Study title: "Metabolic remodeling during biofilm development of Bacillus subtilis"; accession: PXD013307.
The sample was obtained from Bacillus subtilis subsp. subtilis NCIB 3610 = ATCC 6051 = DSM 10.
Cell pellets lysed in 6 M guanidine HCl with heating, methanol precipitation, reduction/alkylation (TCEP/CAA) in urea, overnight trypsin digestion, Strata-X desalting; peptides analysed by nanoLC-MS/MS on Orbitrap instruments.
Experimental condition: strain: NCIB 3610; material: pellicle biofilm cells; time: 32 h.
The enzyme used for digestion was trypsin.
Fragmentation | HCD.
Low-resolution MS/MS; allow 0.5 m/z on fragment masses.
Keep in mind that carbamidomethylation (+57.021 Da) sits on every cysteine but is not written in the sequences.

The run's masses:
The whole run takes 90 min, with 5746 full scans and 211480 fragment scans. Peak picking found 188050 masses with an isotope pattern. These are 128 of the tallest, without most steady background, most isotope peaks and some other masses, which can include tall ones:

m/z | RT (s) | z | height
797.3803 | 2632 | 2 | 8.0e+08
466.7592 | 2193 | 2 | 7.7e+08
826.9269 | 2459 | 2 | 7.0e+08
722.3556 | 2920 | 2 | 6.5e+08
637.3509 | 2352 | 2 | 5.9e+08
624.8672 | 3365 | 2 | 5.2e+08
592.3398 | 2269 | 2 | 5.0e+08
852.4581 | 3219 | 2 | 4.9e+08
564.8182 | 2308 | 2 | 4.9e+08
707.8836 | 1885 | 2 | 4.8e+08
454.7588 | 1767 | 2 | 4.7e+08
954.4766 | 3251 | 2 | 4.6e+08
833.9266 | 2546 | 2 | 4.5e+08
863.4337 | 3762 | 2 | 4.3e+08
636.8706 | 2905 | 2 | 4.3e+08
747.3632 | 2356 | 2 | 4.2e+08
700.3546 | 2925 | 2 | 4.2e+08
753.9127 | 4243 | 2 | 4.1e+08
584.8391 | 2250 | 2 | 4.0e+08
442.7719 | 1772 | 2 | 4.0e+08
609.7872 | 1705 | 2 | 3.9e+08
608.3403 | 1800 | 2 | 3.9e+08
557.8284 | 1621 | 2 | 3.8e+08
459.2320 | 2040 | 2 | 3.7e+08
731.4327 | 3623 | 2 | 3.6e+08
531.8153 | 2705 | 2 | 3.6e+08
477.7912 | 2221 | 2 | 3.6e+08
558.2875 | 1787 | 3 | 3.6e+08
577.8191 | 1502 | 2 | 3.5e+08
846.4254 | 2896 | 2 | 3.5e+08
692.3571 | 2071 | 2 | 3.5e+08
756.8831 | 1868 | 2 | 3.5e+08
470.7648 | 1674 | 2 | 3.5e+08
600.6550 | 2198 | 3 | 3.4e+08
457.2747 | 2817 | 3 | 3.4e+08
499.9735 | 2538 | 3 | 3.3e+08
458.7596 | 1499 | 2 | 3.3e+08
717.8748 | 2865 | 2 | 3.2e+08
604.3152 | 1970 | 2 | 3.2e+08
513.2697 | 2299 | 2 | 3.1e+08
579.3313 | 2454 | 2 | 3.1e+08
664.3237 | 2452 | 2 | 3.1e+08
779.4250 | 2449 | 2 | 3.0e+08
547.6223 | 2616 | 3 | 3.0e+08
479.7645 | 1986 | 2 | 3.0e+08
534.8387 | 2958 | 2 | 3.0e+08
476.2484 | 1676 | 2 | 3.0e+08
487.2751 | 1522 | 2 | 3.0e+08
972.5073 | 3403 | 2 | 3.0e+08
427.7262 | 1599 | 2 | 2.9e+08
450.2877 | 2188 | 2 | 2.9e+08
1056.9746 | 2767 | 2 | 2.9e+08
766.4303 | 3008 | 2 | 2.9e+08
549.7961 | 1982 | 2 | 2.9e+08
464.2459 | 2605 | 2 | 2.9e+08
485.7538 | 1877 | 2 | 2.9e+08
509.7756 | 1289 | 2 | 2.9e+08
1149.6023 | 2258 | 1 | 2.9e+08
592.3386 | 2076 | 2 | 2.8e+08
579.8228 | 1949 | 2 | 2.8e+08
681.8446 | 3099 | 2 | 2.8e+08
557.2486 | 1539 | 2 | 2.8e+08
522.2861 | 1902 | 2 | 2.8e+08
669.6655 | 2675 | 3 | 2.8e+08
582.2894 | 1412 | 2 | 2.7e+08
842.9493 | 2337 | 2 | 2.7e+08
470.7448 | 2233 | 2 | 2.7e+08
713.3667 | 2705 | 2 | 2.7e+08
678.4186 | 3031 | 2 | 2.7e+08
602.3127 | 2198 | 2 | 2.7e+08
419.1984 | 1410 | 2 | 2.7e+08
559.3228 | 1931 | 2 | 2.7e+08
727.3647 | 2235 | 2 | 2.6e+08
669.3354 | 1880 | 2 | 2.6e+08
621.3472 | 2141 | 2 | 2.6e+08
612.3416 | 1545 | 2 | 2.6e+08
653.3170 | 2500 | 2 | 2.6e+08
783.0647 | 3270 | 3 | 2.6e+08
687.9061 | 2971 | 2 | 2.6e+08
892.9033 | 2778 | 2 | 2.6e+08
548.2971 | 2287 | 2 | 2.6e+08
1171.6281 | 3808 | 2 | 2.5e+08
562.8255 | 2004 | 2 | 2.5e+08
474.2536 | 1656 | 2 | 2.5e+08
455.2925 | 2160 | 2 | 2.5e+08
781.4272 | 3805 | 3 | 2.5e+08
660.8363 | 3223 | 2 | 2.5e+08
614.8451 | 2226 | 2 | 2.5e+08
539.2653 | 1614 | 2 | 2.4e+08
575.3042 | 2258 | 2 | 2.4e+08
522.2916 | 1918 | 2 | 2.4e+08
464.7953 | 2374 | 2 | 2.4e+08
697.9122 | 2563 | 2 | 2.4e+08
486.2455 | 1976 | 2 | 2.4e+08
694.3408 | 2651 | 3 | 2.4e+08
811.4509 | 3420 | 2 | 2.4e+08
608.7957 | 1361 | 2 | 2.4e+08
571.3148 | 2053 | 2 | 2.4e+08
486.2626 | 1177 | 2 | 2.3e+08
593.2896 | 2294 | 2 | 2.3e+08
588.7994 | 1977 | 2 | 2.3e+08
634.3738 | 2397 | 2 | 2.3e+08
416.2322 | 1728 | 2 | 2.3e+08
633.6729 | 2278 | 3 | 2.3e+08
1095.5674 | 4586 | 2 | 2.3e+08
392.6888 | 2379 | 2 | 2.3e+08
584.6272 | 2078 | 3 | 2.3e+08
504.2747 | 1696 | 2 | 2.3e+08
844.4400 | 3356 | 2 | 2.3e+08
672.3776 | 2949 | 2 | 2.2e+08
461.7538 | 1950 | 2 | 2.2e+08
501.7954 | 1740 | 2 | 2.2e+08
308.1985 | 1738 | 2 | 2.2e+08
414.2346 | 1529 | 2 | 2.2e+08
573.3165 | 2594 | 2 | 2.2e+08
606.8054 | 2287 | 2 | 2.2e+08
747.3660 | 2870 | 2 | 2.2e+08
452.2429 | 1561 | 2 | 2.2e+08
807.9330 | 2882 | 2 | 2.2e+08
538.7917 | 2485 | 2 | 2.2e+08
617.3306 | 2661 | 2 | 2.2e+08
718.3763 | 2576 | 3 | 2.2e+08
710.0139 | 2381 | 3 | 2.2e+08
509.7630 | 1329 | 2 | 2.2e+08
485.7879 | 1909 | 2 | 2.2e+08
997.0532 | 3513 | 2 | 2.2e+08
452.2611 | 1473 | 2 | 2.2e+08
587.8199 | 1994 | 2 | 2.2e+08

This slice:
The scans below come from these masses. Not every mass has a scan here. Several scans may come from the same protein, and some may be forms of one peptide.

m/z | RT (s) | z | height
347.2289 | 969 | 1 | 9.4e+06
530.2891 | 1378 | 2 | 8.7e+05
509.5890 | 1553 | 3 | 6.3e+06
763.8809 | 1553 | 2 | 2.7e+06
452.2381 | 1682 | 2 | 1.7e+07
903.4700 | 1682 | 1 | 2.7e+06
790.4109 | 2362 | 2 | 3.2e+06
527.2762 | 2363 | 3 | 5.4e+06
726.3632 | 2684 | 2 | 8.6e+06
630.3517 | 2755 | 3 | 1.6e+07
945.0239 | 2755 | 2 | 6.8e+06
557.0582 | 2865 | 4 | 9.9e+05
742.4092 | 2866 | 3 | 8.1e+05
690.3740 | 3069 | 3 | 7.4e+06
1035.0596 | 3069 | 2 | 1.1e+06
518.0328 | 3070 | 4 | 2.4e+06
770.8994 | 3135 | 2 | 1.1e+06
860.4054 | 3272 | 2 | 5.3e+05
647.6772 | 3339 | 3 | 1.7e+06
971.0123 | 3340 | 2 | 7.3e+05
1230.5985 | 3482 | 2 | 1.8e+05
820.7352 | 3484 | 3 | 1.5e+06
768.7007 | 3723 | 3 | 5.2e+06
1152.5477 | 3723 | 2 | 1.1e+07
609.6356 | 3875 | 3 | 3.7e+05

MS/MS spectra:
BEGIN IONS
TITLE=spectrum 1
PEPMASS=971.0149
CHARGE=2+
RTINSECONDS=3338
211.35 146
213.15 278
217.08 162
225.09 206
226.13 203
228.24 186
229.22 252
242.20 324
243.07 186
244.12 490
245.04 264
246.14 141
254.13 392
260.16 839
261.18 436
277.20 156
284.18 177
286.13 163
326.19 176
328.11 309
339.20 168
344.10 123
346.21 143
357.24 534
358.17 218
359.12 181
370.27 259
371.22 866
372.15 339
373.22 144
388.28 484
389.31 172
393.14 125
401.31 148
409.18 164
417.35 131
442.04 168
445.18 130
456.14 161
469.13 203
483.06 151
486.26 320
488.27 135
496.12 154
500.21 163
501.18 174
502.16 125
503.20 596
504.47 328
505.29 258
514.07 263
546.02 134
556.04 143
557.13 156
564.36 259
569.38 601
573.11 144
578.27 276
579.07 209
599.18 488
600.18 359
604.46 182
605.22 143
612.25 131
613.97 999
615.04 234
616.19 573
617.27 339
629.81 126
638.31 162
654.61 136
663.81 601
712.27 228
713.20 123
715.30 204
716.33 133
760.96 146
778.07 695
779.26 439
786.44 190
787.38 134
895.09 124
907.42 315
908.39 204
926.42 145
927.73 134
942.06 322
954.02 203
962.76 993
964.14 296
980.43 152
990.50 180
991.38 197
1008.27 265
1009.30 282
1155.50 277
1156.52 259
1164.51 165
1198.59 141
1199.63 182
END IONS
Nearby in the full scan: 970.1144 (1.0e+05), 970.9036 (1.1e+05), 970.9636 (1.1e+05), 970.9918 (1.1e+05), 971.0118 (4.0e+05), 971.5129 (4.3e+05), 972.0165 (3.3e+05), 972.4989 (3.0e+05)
Call: RPFVYDETFAVLDQLK
How sure: near certain, 99%
Source protein: Phosphoserine phosphatase (serB, P94512)
Ions assigned: y2 (260.16), y3 (388.28), y4 (503.20), y5 (616.19), y6 (715.30), y7 (786.44), b2 (254.13), b3 (401.31), b4 (500.21), b7 (907.42), b9 (1155.50), b10^2+ (613.97), y2-18 (242.20), y3-18 (370.27), b8-18 (990.50), b8-17 (991.38), y3 M+1 (389.31), b7 M+1 (908.39)

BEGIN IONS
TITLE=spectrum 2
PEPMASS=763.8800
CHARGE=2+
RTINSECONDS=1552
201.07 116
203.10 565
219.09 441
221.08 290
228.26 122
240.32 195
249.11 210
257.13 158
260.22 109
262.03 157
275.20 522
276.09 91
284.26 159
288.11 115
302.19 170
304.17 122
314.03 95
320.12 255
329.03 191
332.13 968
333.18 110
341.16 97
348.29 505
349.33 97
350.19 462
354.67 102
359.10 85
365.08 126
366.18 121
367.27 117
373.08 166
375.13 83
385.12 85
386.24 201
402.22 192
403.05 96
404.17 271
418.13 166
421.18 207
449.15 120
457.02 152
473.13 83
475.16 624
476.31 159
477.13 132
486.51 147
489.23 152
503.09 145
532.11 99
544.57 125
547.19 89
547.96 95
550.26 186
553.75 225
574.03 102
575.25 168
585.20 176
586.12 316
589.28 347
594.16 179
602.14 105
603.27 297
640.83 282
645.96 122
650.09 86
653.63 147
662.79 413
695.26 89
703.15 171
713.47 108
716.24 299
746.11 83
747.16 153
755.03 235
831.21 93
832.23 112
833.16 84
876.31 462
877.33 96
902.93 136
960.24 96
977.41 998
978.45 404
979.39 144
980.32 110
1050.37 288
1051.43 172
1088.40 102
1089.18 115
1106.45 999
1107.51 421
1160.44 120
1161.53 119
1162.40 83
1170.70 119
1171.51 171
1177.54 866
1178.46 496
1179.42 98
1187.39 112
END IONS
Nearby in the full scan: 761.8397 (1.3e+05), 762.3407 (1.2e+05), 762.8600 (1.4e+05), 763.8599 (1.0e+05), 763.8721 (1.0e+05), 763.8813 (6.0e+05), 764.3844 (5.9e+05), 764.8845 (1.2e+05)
Call: TTFAETCLQAEKK
How sure: near certain, 99%
Source protein: Phosphoserine phosphatase (serB, P94512)
Ions assigned: y2 (275.20), y3 (404.17), y4 (475.16), y5 (603.27), y6 (716.24), y7 (876.31), y8 (977.41), y9 (1106.45), y10 (1177.54), y10^2+ (589.28), y11^2+ (662.79), y12^2+ (713.47), b2 (203.10), b3 (350.19), b4 (421.18), b5 (550.26), y2-18 (257.13), b3-18 (332.13), b5-18 (532.11), parent-18^2+ (755.03), y4 M+1 (476.31), y7 M+1 (877.33), y8 M+1 (978.45), y9 M+1 (1107.51), y10 M+1 (1178.46)

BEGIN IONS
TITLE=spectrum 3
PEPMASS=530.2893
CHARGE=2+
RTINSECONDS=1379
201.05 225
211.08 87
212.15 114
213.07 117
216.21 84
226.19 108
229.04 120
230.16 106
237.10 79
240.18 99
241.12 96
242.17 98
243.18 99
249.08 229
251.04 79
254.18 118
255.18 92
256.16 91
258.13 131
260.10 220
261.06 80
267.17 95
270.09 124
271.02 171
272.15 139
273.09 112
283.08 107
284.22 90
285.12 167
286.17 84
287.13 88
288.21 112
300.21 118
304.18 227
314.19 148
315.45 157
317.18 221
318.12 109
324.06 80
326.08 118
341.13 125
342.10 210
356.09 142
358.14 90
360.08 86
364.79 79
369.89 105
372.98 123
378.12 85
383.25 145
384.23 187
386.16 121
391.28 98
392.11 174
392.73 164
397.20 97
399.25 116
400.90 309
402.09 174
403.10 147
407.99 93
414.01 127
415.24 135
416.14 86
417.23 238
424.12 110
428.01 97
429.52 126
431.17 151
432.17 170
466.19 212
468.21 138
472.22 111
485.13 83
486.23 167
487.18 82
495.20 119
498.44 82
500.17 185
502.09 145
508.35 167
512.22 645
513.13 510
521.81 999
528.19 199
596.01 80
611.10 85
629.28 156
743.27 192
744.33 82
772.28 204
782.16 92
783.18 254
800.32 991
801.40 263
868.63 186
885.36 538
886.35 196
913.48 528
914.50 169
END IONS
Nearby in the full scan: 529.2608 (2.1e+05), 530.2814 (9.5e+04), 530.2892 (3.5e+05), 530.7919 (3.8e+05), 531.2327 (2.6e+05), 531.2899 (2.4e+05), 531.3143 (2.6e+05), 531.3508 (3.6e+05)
Call: RNAWTNGLK
How sure: near certain, 99%
Source protein: Phosphoserine phosphatase (serB, P94512)
Ions assigned: y2 (260.10), y3 (317.18), y4 (431.17), b2 (271.02), b3 (342.10), b4 (528.19), b5 (629.28), b6 (743.27), b7 (800.32), b7^2+ (400.90), b8 (913.48), y2-18 (242.17), b3-18 (324.06), a3 (314.19), a2 or y2-17 (243.18), a8 or y8-18 (885.36), b6 M+1 (744.33), b7 M+1 (801.40), b8 M+1 (914.50)

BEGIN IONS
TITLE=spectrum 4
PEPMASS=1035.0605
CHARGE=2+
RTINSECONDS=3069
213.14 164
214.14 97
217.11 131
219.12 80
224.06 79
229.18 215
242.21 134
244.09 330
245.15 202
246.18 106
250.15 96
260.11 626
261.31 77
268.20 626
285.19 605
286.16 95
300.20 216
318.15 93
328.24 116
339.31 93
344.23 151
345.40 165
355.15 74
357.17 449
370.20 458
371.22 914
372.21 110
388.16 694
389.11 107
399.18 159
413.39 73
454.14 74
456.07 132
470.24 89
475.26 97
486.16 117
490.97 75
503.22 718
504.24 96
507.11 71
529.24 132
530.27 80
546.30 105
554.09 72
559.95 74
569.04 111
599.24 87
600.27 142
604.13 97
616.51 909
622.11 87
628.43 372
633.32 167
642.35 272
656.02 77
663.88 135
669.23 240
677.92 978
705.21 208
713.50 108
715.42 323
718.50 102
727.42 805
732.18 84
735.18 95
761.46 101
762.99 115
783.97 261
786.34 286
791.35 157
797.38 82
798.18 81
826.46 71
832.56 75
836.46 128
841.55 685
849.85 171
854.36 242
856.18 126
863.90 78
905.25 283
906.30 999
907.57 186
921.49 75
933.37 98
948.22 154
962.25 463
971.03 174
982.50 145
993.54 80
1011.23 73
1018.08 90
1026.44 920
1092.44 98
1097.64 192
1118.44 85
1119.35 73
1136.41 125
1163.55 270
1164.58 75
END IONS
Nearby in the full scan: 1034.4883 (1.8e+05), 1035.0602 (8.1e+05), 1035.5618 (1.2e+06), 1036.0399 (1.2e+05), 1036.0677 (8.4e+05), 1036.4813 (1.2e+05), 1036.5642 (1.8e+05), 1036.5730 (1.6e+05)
Against scan 1, the neutral mass is about 128.09 Da heavier. Recurring here: that scan's y2, y3, y4, y6 and y7. Moved by the same mass, divided by the ion's charge: scan 1's b3 to 529.24 (b4 here), b4 to 628.43 (b5 here), b10^2+ to 677.92 (b11^2+ here).
Call: KRPFVYDETFAVLDQLK
How sure: near certain, 99%
Source protein: Phosphoserine phosphatase (serB, P94512)
Ions assigned: y2 (260.11), y3 (388.16), y4 (503.22), y6 (715.42), y7 (786.34), y8 (933.37), y10 (1163.55), y16^2+ (971.03), b2 (285.19), b4 (529.24), b5 (628.43), b6 (791.35), b7 (906.30), b11^2+ (677.92), b12^2+ (727.42), b14^2+ (841.55), y3-18 (370.20), y4-17 (486.16), y5-17 (599.24), b2-17 (268.20), b9-18 (1118.44), a5 (600.27), y3 M+1 (389.11), y4 M+1 (504.24), b9-18 M+1 (1119.35), y10 M+1 (1164.58)

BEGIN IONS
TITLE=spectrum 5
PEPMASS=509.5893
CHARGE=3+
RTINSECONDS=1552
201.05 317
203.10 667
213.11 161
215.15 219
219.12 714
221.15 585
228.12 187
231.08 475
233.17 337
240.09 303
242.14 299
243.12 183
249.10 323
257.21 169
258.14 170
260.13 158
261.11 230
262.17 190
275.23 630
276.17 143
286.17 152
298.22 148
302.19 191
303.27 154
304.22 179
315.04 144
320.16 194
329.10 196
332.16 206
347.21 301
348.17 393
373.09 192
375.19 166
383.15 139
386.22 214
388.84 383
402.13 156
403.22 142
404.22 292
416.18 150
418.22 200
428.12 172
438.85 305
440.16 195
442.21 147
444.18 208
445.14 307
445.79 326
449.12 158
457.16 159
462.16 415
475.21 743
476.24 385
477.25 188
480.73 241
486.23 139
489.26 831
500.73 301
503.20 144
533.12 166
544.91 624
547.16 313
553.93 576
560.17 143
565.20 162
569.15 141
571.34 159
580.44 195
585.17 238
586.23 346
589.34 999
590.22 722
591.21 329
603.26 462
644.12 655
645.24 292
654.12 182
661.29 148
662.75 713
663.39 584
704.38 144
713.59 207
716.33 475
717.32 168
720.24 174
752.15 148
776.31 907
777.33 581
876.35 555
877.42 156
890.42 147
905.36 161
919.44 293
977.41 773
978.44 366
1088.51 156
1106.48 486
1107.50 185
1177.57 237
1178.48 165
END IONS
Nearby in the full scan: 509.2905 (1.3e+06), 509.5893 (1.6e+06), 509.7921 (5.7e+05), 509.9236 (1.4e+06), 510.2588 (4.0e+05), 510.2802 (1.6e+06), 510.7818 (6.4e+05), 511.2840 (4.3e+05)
The same neutral mass as scan 2, in a different charge state and at about the same time. Shared peaks include scan 2's y6, y7, y8, y9, y10, y10^2+, y11^2+ and y12^2+.
Call: TTFAETCLQAEKK
How sure: near certain, 99%
Source protein: Phosphoserine phosphatase (serB, P94512)
Ions assigned: y2 (275.23), y3 (404.22), y4 (475.21), y5 (603.26), y5^2+ (302.19), y6 (716.33), y7 (876.35), y7^2+ (438.85), y8 (977.41), y8^2+ (489.26), y9 (1106.48), y9^2+ (553.93), y10 (1177.57), y10^2+ (589.34), y11^2+ (662.75), y12^2+ (713.59), b2 (203.10), y2-17 (258.14), y4-18 (457.16), y6 M+1 (717.32), y7 M+1 (877.42), y8 M+1 (978.44), y9 M+1 (1107.50), y10 M+1 (1178.48)

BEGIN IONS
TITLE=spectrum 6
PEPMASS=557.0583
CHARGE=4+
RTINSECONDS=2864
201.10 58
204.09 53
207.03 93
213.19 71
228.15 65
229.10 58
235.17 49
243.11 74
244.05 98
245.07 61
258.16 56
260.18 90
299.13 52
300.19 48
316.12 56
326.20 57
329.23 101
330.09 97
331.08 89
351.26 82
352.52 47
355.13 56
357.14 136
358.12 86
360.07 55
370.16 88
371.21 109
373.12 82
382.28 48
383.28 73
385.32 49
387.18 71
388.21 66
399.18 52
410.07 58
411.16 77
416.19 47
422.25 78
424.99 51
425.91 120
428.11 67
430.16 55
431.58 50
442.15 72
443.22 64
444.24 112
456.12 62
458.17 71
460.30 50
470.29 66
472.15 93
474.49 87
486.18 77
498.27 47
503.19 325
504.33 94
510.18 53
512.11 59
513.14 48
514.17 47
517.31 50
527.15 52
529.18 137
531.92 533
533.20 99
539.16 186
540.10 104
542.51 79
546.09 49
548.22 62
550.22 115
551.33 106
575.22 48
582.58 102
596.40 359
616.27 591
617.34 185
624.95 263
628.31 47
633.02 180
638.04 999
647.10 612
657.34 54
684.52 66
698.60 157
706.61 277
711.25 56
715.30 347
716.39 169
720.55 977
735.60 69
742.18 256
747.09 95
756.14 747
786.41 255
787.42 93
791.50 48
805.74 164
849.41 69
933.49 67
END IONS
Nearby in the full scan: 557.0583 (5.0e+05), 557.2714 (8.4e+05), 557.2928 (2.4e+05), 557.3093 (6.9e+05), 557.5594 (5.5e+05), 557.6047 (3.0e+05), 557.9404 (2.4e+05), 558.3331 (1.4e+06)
Compared with scan 4, the neutral mass is about 156.10 Da heavier. Recurring here: scan 4's y2, y4, y6, y7 and y8. Moved by the same mass, divided by the ion's charge: scan 4's b11^2+ to 756.14 (b12^2+ here), b12^2+ to 805.74 (b13^2+ here).
Call: RKRPFVYDETFAVLDQLK
How sure: near certain, 99%
Source protein: Phosphoserine phosphatase (serB, P94512)
Ions assigned: y2 (260.18), y4 (503.19), y5 (616.27), y6 (715.30), y7 (786.41), y8 (933.49), y10^2+ (582.58), b7^2+ (474.49), b8^2+ (531.92), b9^2+ (596.40), b10^2+ (647.10), b11^2+ (720.55), b12^2+ (756.14), b13^2+ (805.74), y3-18 (370.16), y3-17 (371.21), b10-18^2+ (638.04), y4 M+1 (504.33), y5 M+1 (617.34), y6 M+1 (716.39), y7 M+1 (787.42)

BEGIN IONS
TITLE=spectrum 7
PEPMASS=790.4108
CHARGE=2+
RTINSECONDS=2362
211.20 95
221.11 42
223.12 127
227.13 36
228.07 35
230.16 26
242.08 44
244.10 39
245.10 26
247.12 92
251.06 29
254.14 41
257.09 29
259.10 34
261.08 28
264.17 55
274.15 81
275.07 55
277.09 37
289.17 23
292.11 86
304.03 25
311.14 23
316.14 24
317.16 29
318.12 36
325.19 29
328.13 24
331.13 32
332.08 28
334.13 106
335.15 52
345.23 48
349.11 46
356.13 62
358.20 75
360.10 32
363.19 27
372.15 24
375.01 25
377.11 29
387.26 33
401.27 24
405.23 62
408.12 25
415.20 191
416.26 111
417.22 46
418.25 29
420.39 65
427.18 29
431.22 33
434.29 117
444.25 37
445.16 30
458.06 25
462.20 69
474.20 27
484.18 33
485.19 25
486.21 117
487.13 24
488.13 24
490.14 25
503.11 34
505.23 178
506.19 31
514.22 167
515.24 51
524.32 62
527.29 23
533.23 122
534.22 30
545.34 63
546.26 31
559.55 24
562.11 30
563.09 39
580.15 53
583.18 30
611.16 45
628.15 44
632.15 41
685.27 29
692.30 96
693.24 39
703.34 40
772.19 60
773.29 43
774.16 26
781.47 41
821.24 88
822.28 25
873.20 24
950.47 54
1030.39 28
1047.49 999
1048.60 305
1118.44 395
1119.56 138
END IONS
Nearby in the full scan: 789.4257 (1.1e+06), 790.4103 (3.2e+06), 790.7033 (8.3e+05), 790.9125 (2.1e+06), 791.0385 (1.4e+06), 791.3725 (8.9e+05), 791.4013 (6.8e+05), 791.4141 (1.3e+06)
Call: KYGLAPEEFEAAVR
How sure: near certain, 99%
Source protein: Phosphoserine phosphatase (serB, P94512)
Ions assigned: y2 (274.15), y3 (345.23), y5 (545.34), y6 (692.30), y7 (821.24), y8 (950.47), y9 (1047.49), y10 (1118.44), b2 (292.11), b3 (349.11), b4 (462.20), b5 (533.23), y2-17 (257.09), y3-17 (328.13), y9-17 (1030.39), b3-18 (331.13), b4-18 (444.25), a2 (264.17), a4 (434.29), a5 (505.23), b5 M+1 (534.22), y6 M+1 (693.24), y7 M+1 (822.28), y9 M+1 (1048.60), y10 M+1 (1119.56)

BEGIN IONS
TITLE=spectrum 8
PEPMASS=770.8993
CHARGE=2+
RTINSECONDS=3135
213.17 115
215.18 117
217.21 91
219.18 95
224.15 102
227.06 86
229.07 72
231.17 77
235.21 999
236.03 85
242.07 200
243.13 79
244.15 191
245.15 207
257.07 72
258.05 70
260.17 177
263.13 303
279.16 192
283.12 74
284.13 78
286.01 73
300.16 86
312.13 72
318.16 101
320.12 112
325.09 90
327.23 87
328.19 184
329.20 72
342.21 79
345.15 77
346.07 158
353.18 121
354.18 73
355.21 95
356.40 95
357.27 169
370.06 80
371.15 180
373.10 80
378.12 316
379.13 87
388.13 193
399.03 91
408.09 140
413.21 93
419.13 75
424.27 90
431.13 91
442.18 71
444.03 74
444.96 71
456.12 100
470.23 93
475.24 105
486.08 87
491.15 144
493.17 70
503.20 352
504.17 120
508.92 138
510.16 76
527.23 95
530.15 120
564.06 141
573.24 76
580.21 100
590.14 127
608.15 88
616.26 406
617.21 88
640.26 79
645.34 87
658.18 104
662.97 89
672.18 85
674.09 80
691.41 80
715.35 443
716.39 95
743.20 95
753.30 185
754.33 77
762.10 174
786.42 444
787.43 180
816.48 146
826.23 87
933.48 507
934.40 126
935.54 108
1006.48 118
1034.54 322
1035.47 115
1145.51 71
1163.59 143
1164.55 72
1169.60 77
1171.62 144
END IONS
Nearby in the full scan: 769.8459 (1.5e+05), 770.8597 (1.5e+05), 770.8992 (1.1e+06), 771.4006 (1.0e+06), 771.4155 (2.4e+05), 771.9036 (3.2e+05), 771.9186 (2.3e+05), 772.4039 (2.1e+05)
Against scan 1, this peptide measures about 400.23 Da lighter. Recurring here: scan 1's y2, y3, y4, y5, y6 and y7.
Call: VYDETFAVLDQLK
How sure: near certain, 99%
Source protein: Phosphoserine phosphatase (serB, P94512)
Ions assigned: y2 (260.17), y3 (388.13), y4 (503.20), y5 (616.26), y6 (715.35), y7 (786.42), y8 (933.48), y9 (1034.54), y10 (1163.59), b2 (263.13), b3 (378.12), b5 (608.15), b7 (826.23), y3-17 (371.15), y10-18 (1145.51), y10-18^2+ (573.24), b2-18 (245.15), b5-18 (590.14), a2 (235.21), a5 (580.21), parent-18^2+ (762.10), b3 M+1 (379.13), y4 M+1 (504.17), y5 M+1 (617.21), y6 M+1 (716.39), y7 M+1 (787.43), y8 M+1 (934.40), y9 M+1 (1035.47), y10 M+1 (1164.55)

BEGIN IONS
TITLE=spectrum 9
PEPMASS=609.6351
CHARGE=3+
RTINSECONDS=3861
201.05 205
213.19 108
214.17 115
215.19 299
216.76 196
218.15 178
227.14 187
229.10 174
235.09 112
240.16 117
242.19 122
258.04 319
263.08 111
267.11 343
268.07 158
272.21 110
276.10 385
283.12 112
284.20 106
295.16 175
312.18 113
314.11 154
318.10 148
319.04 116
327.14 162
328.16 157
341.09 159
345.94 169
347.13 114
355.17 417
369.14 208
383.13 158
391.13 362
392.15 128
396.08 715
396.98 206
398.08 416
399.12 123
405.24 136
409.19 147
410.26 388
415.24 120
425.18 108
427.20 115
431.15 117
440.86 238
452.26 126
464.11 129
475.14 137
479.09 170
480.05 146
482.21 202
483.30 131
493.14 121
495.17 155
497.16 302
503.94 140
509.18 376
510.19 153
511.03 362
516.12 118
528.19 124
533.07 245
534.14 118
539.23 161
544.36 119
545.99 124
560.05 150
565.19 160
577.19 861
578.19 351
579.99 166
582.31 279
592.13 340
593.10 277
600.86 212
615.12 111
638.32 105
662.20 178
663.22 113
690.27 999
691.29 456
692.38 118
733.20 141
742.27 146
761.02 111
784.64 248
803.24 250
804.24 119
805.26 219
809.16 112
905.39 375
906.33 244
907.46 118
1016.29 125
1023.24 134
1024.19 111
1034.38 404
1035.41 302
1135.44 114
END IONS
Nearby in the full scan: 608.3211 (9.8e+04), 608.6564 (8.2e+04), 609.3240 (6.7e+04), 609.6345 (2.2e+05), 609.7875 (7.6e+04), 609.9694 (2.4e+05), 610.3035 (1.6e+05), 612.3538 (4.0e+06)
Call: AVFFDLDDTLLWDEK
How sure: near certain, 99%
Source protein: Phosphoserine phosphatase (serB, P94512)
Ions assigned: y2 (276.10), y3 (391.13), y4 (577.19), y5 (690.27), b3 (318.10), b8-18 (905.39), y3 M+1 (392.15), y4 M+1 (578.19), y5 M+1 (691.29), b8-18 M+1 (906.33)

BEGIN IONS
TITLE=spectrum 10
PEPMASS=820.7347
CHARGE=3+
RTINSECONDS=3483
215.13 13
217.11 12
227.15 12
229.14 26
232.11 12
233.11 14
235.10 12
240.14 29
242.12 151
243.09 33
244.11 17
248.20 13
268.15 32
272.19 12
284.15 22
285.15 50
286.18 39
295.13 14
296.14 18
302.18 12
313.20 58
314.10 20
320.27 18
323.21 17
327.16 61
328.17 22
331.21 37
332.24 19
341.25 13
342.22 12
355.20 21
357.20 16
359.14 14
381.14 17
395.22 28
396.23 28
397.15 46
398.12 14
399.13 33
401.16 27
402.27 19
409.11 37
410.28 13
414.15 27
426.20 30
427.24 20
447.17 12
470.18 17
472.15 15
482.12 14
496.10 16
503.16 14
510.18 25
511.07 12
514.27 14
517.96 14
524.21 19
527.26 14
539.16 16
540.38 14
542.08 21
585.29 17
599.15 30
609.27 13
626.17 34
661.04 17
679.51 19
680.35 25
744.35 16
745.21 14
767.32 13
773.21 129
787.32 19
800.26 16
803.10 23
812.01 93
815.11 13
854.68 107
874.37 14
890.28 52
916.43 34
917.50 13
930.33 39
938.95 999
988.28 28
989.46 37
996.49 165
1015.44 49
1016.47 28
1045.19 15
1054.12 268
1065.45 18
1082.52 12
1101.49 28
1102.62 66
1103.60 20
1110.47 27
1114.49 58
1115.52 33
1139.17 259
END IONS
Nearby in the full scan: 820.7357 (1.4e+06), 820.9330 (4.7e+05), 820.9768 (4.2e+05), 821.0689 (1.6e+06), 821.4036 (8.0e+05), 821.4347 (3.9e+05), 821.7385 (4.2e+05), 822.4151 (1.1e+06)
Call: ALGIDDPAYGEYLGEFFAAERR
How sure: near certain, 99%
Source protein: Phosphoserine phosphatase (serB, P94512)
Ions assigned: y2 (331.21), y13^2+ (773.21), y14^2+ (854.68), y16^2+ (938.95), b3 (242.12), b4 (355.20), b9 (916.43), b11 (1102.62), y2-18 (313.20), b9 M+1 (917.50), b11 M+1 (1103.60)

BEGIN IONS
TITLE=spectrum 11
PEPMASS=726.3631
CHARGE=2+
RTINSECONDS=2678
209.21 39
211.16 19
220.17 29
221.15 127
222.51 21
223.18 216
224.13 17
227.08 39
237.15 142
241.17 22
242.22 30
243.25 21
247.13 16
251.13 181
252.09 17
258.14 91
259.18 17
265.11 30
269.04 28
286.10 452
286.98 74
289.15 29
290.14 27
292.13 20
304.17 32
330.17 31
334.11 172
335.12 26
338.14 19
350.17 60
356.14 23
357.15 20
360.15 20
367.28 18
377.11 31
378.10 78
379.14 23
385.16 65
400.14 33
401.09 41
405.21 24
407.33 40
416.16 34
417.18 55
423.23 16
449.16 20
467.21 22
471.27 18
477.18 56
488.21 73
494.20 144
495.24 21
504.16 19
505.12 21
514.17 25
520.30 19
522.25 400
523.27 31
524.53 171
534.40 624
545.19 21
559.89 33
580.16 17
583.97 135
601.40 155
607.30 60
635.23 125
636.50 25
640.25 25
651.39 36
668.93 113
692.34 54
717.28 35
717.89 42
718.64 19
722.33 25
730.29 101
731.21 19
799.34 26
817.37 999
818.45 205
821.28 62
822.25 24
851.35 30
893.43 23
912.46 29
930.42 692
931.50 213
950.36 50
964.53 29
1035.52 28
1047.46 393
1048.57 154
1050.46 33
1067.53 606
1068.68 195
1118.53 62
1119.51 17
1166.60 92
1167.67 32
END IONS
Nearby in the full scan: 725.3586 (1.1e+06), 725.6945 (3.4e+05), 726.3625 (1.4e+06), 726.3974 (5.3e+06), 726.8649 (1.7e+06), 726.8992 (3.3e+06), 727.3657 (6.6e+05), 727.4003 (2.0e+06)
Relative to scan 7, this peptide measures about 128.10 Da lighter. Recurring here: scan 7's y5, y6, y7, y8, y9 and y10. Moved by the same mass: scan 7's b3 to 221.15 (b2 here), b4 to 334.11 (b3 here), b5 to 405.21 (b4 here).
Call: YGLAPEEFEAAVR
How sure: very likely, 90%
Source protein: Phosphoserine phosphatase (serB, P94512)
Ions assigned: y4 (416.16), y5 (545.19), y6 (692.34), y7 (821.28), y8 (950.36), y9 (1047.46), y9^2+ (524.53), y10 (1118.53), b2 (221.15), b3 (334.11), b4 (405.21), a4 (377.11), y7 M+1 (822.25), y9 M+1 (1048.57), y10 M+1 (1119.51)

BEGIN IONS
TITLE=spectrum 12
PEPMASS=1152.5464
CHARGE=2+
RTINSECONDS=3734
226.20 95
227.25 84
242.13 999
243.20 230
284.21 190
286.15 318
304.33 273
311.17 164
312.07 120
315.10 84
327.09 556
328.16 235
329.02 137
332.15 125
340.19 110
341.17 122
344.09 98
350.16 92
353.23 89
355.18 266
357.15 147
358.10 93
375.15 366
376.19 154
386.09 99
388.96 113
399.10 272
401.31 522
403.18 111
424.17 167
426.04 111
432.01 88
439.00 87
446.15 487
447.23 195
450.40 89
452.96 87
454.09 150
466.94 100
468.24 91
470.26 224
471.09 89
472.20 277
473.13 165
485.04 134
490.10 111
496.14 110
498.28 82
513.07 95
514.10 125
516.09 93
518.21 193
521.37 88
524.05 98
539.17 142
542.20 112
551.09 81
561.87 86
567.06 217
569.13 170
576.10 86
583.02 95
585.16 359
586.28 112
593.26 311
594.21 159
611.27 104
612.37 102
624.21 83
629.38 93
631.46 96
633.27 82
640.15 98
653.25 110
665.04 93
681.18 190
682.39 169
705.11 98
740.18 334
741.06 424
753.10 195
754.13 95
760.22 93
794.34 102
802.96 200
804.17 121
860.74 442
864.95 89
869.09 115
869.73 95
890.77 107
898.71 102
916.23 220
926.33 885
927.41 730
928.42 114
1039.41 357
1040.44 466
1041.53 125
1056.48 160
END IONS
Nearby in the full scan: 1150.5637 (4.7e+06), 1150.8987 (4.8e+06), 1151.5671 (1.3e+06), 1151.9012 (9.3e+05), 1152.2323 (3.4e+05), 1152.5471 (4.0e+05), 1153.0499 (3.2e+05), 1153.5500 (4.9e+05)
Against scan 10, the neutral mass is about 156.10 Da lighter. Shared peaks include that scan's b3 and b4. Shifted by that mass, divided by the ion's charge: scan 10's y16^2+ to 860.74 (y15^2+ here).
Call: ALGIDDPAYGEYLGEFFAAER
How sure: near certain, 99%
Source protein: Phosphoserine phosphatase (serB, P94512)
Ions assigned: y3 (375.15), y4 (446.15), y5 (593.26), y6 (740.18), y8 (926.33), y9 (1039.41), y15^2+ (860.74), b3 (242.13), b4 (355.18), b5 (470.26), b6 (585.16), y3-18 (357.15), y4 M+1 (447.23), b5 M+1 (471.09), b6 M+1 (586.28), y5 M+1 (594.21)

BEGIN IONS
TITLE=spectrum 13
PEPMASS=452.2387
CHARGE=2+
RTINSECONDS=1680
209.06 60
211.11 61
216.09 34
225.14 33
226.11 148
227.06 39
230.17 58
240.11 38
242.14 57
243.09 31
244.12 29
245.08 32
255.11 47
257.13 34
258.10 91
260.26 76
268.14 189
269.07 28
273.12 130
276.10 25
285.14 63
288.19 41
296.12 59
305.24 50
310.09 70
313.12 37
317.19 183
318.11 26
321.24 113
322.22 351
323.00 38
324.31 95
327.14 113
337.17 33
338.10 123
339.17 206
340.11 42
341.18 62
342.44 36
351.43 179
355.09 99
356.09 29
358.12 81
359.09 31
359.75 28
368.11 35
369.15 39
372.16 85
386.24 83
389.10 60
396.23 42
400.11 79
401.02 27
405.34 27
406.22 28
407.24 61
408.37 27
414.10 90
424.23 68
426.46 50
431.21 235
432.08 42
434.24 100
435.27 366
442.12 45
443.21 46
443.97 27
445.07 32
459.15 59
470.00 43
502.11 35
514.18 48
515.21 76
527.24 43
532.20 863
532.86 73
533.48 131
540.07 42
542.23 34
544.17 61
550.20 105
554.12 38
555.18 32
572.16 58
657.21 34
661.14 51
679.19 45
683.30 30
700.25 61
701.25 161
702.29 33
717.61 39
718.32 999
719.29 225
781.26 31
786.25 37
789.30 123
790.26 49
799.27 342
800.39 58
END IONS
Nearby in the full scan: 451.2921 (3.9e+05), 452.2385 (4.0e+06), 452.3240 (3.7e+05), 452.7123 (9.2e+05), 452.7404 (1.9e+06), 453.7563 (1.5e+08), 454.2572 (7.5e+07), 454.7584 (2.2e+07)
Relative to scan 3, the neutral mass is about 156.10 Da lighter. Recurring here: that scan's y3 and y4. Shifted by that mass: that scan's b4 to 372.16 (b3 here).
Call: NAWTNGLK
How sure: near certain, 99%
Source protein: Phosphoserine phosphatase (serB, P94512)
Ions assigned: y3 (317.19), y4 (431.21), y5 (532.20), y6 (718.32), y7 (789.30), b3 (372.16), y2-18 (242.14), y5-17 (515.21), b3-17 (355.09), b3-17 M+1 (356.09), y4 M+1 (432.08), y6 M+1 (719.29), y7 M+1 (790.26)

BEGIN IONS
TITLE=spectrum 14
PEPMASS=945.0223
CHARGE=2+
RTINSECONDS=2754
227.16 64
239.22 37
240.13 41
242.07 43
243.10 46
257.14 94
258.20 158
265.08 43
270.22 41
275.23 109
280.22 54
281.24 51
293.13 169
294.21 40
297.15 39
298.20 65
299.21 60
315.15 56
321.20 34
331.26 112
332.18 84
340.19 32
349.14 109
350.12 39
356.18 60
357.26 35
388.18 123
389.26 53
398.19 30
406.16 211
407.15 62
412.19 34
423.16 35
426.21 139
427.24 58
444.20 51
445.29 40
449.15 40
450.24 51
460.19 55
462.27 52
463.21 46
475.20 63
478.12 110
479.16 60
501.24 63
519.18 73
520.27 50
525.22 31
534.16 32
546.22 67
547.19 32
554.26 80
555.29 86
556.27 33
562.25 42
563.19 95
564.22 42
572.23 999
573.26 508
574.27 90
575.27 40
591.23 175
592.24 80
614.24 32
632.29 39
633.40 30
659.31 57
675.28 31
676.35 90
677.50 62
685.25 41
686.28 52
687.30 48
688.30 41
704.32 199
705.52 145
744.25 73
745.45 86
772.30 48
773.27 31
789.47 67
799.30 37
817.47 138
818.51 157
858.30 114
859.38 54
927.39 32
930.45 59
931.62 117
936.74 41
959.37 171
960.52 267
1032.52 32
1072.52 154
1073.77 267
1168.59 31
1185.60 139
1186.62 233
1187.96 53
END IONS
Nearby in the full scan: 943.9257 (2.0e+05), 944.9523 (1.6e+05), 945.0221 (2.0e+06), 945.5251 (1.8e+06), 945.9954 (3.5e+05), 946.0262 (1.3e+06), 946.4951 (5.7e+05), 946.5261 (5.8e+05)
Call: GKYELLLLTNGDPSLQK
How sure: near certain, 99%
Source protein: Phosphoserine phosphatase (serB, P94512)
Ions assigned: y2 (275.23), y3 (388.18), y4 (475.20), y5 (572.23), y7 (744.25), y8 (858.30), y9 (959.37), y10 (1072.52), y11 (1185.60), b3 (349.14), b4 (478.12), b5 (591.23), b6 (704.32), b7 (817.47), b8 (930.45), y2-18 (257.14), y5-18 (554.26), y5-17 (555.29), y11-17 (1168.59), b4-18 (460.19), b6-18 (686.28), b7-18 (799.30), a3 (321.20), a4 (450.24), a5 (563.19), a6 (676.35), a7 (789.47), y5-17 M+1 (556.27), y5 M+1 (573.26), b5 M+1 (592.24), y8 M+1 (859.38)

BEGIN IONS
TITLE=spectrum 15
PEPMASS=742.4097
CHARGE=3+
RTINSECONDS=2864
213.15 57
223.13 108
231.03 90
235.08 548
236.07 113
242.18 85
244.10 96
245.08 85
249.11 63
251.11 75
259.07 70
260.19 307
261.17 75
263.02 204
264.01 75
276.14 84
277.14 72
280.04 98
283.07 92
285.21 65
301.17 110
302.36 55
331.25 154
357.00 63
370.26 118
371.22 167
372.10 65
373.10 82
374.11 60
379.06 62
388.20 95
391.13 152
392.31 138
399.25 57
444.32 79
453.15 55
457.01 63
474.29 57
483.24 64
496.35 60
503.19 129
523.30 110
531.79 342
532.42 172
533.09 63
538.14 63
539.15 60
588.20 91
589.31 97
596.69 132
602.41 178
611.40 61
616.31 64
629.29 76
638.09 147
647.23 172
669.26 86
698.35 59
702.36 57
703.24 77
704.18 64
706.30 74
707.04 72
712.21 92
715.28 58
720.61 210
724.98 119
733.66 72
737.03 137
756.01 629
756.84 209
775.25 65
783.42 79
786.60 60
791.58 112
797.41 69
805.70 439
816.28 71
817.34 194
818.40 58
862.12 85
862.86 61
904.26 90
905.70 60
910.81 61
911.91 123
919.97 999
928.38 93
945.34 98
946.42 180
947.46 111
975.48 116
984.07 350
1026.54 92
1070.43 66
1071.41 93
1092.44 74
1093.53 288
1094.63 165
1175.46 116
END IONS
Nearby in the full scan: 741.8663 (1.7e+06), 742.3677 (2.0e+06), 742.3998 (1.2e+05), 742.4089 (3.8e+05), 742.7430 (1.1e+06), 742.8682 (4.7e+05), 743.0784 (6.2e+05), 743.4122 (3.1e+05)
Same neutral mass as scan 6, at another charge and at about the same time. Recurring here: scan 6's b10^2+, b11^2+, b12^2+, b13^2+, y2, y4, y5 and y7.
Call: RKRPFVYDETFAVLDQLK
How sure: near certain, 99%
Source protein: Phosphoserine phosphatase (serB, P94512)
Ions assigned: y2 (260.19), y3 (388.20), y4 (503.19), y5 (616.31), y7 (786.60), b2 (285.21), b8^2+ (531.79), b9^2+ (596.69), b10^2+ (647.23), b11^2+ (720.61), b12^2+ (756.01), b13^2+ (805.70), b14^2+ (862.12), b15^2+ (919.97), y2-18 (242.18), y3-18 (370.26), y3-17 (371.22)

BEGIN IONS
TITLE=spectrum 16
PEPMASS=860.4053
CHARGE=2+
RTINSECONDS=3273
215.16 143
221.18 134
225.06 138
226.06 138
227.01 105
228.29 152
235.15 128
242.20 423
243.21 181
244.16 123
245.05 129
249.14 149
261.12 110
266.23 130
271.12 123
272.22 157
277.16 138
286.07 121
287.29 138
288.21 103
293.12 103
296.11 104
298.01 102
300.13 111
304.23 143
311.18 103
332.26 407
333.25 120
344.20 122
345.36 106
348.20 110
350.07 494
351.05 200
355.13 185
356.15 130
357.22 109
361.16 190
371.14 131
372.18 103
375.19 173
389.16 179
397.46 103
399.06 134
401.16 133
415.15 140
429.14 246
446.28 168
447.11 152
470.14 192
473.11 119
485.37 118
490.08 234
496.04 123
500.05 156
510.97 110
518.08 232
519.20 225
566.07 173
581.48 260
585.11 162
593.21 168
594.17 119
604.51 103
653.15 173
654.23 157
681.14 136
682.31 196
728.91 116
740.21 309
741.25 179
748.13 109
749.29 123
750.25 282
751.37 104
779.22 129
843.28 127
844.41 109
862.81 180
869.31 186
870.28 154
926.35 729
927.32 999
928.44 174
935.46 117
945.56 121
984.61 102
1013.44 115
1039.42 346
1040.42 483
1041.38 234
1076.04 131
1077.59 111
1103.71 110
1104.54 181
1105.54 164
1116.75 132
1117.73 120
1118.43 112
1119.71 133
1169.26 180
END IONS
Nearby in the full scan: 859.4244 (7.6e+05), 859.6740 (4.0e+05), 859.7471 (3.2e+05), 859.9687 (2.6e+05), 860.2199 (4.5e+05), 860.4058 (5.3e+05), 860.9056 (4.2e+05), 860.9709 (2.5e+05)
Against scan 12, this peptide measures about 584.28 Da lighter. Shared peaks include scan 12's y3, y4, y5, y6, y8 and y9.
Call: PAYGEYLGEFFAAER
How sure: near certain, 99%
Source protein: Phosphoserine phosphatase (serB, P94512)
Ions assigned: y3 (375.19), y4 (446.28), y5 (593.21), y6 (740.21), y7 (869.31), y8 (926.35), y9 (1039.42), b3 (332.26), b4 (389.16), b5 (518.08), b6 (681.14), y2-18 (286.07), y4-17 (429.14), b4-18 (371.14), b5-18 (500.05), y6 M+1 (741.25)

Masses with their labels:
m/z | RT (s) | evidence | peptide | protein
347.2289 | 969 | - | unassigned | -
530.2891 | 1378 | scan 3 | RNAWTNGLK | serB
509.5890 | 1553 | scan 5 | TTFAETCLQAEKK | serB
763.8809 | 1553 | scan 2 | TTFAETCLQAEKK | serB
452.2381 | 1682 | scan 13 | NAWTNGLK | serB
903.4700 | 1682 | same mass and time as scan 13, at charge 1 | NAWTNGLK | serB
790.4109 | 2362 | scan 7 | KYGLAPEEFEAAVR | serB
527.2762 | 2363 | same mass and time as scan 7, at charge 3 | KYGLAPEEFEAAVR | serB
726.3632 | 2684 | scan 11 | YGLAPEEFEAAVR | serB
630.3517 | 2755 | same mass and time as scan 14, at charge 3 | GKYELLLLTNGDPSLQK | serB
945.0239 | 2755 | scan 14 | GKYELLLLTNGDPSLQK | serB
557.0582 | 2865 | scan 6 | RKRPFVYDETFAVLDQLK | serB
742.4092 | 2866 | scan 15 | RKRPFVYDETFAVLDQLK | serB
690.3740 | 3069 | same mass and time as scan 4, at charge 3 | KRPFVYDETFAVLDQLK | serB
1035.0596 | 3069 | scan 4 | KRPFVYDETFAVLDQLK | serB
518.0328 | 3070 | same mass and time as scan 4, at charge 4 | KRPFVYDETFAVLDQLK | serB
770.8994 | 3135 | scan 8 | VYDETFAVLDQLK | serB
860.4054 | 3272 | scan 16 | PAYGEYLGEFFAAER | serB
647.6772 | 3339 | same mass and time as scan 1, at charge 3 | RPFVYDETFAVLDQLK | serB
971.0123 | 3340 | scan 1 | RPFVYDETFAVLDQLK | serB
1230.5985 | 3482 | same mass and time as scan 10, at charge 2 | ALGIDDPAYGEYLGEFFAAERR | serB
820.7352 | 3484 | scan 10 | ALGIDDPAYGEYLGEFFAAERR | serB
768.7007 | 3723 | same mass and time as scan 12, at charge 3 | ALGIDDPAYGEYLGEFFAAER | serB
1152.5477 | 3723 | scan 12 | ALGIDDPAYGEYLGEFFAAER | serB
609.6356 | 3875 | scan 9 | AVFFDLDDTLLWDEK | serB

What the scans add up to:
- Scans 1, 2, 3, 4, 5, 6, 7, 8, 9, 10, 11, 12, 13, 14, 15 and 16: 14 peptides of Phosphoserine phosphatase (serB, P94512). These scans cover residues 3-17, 21-46 and 97-161 of its 260 residues.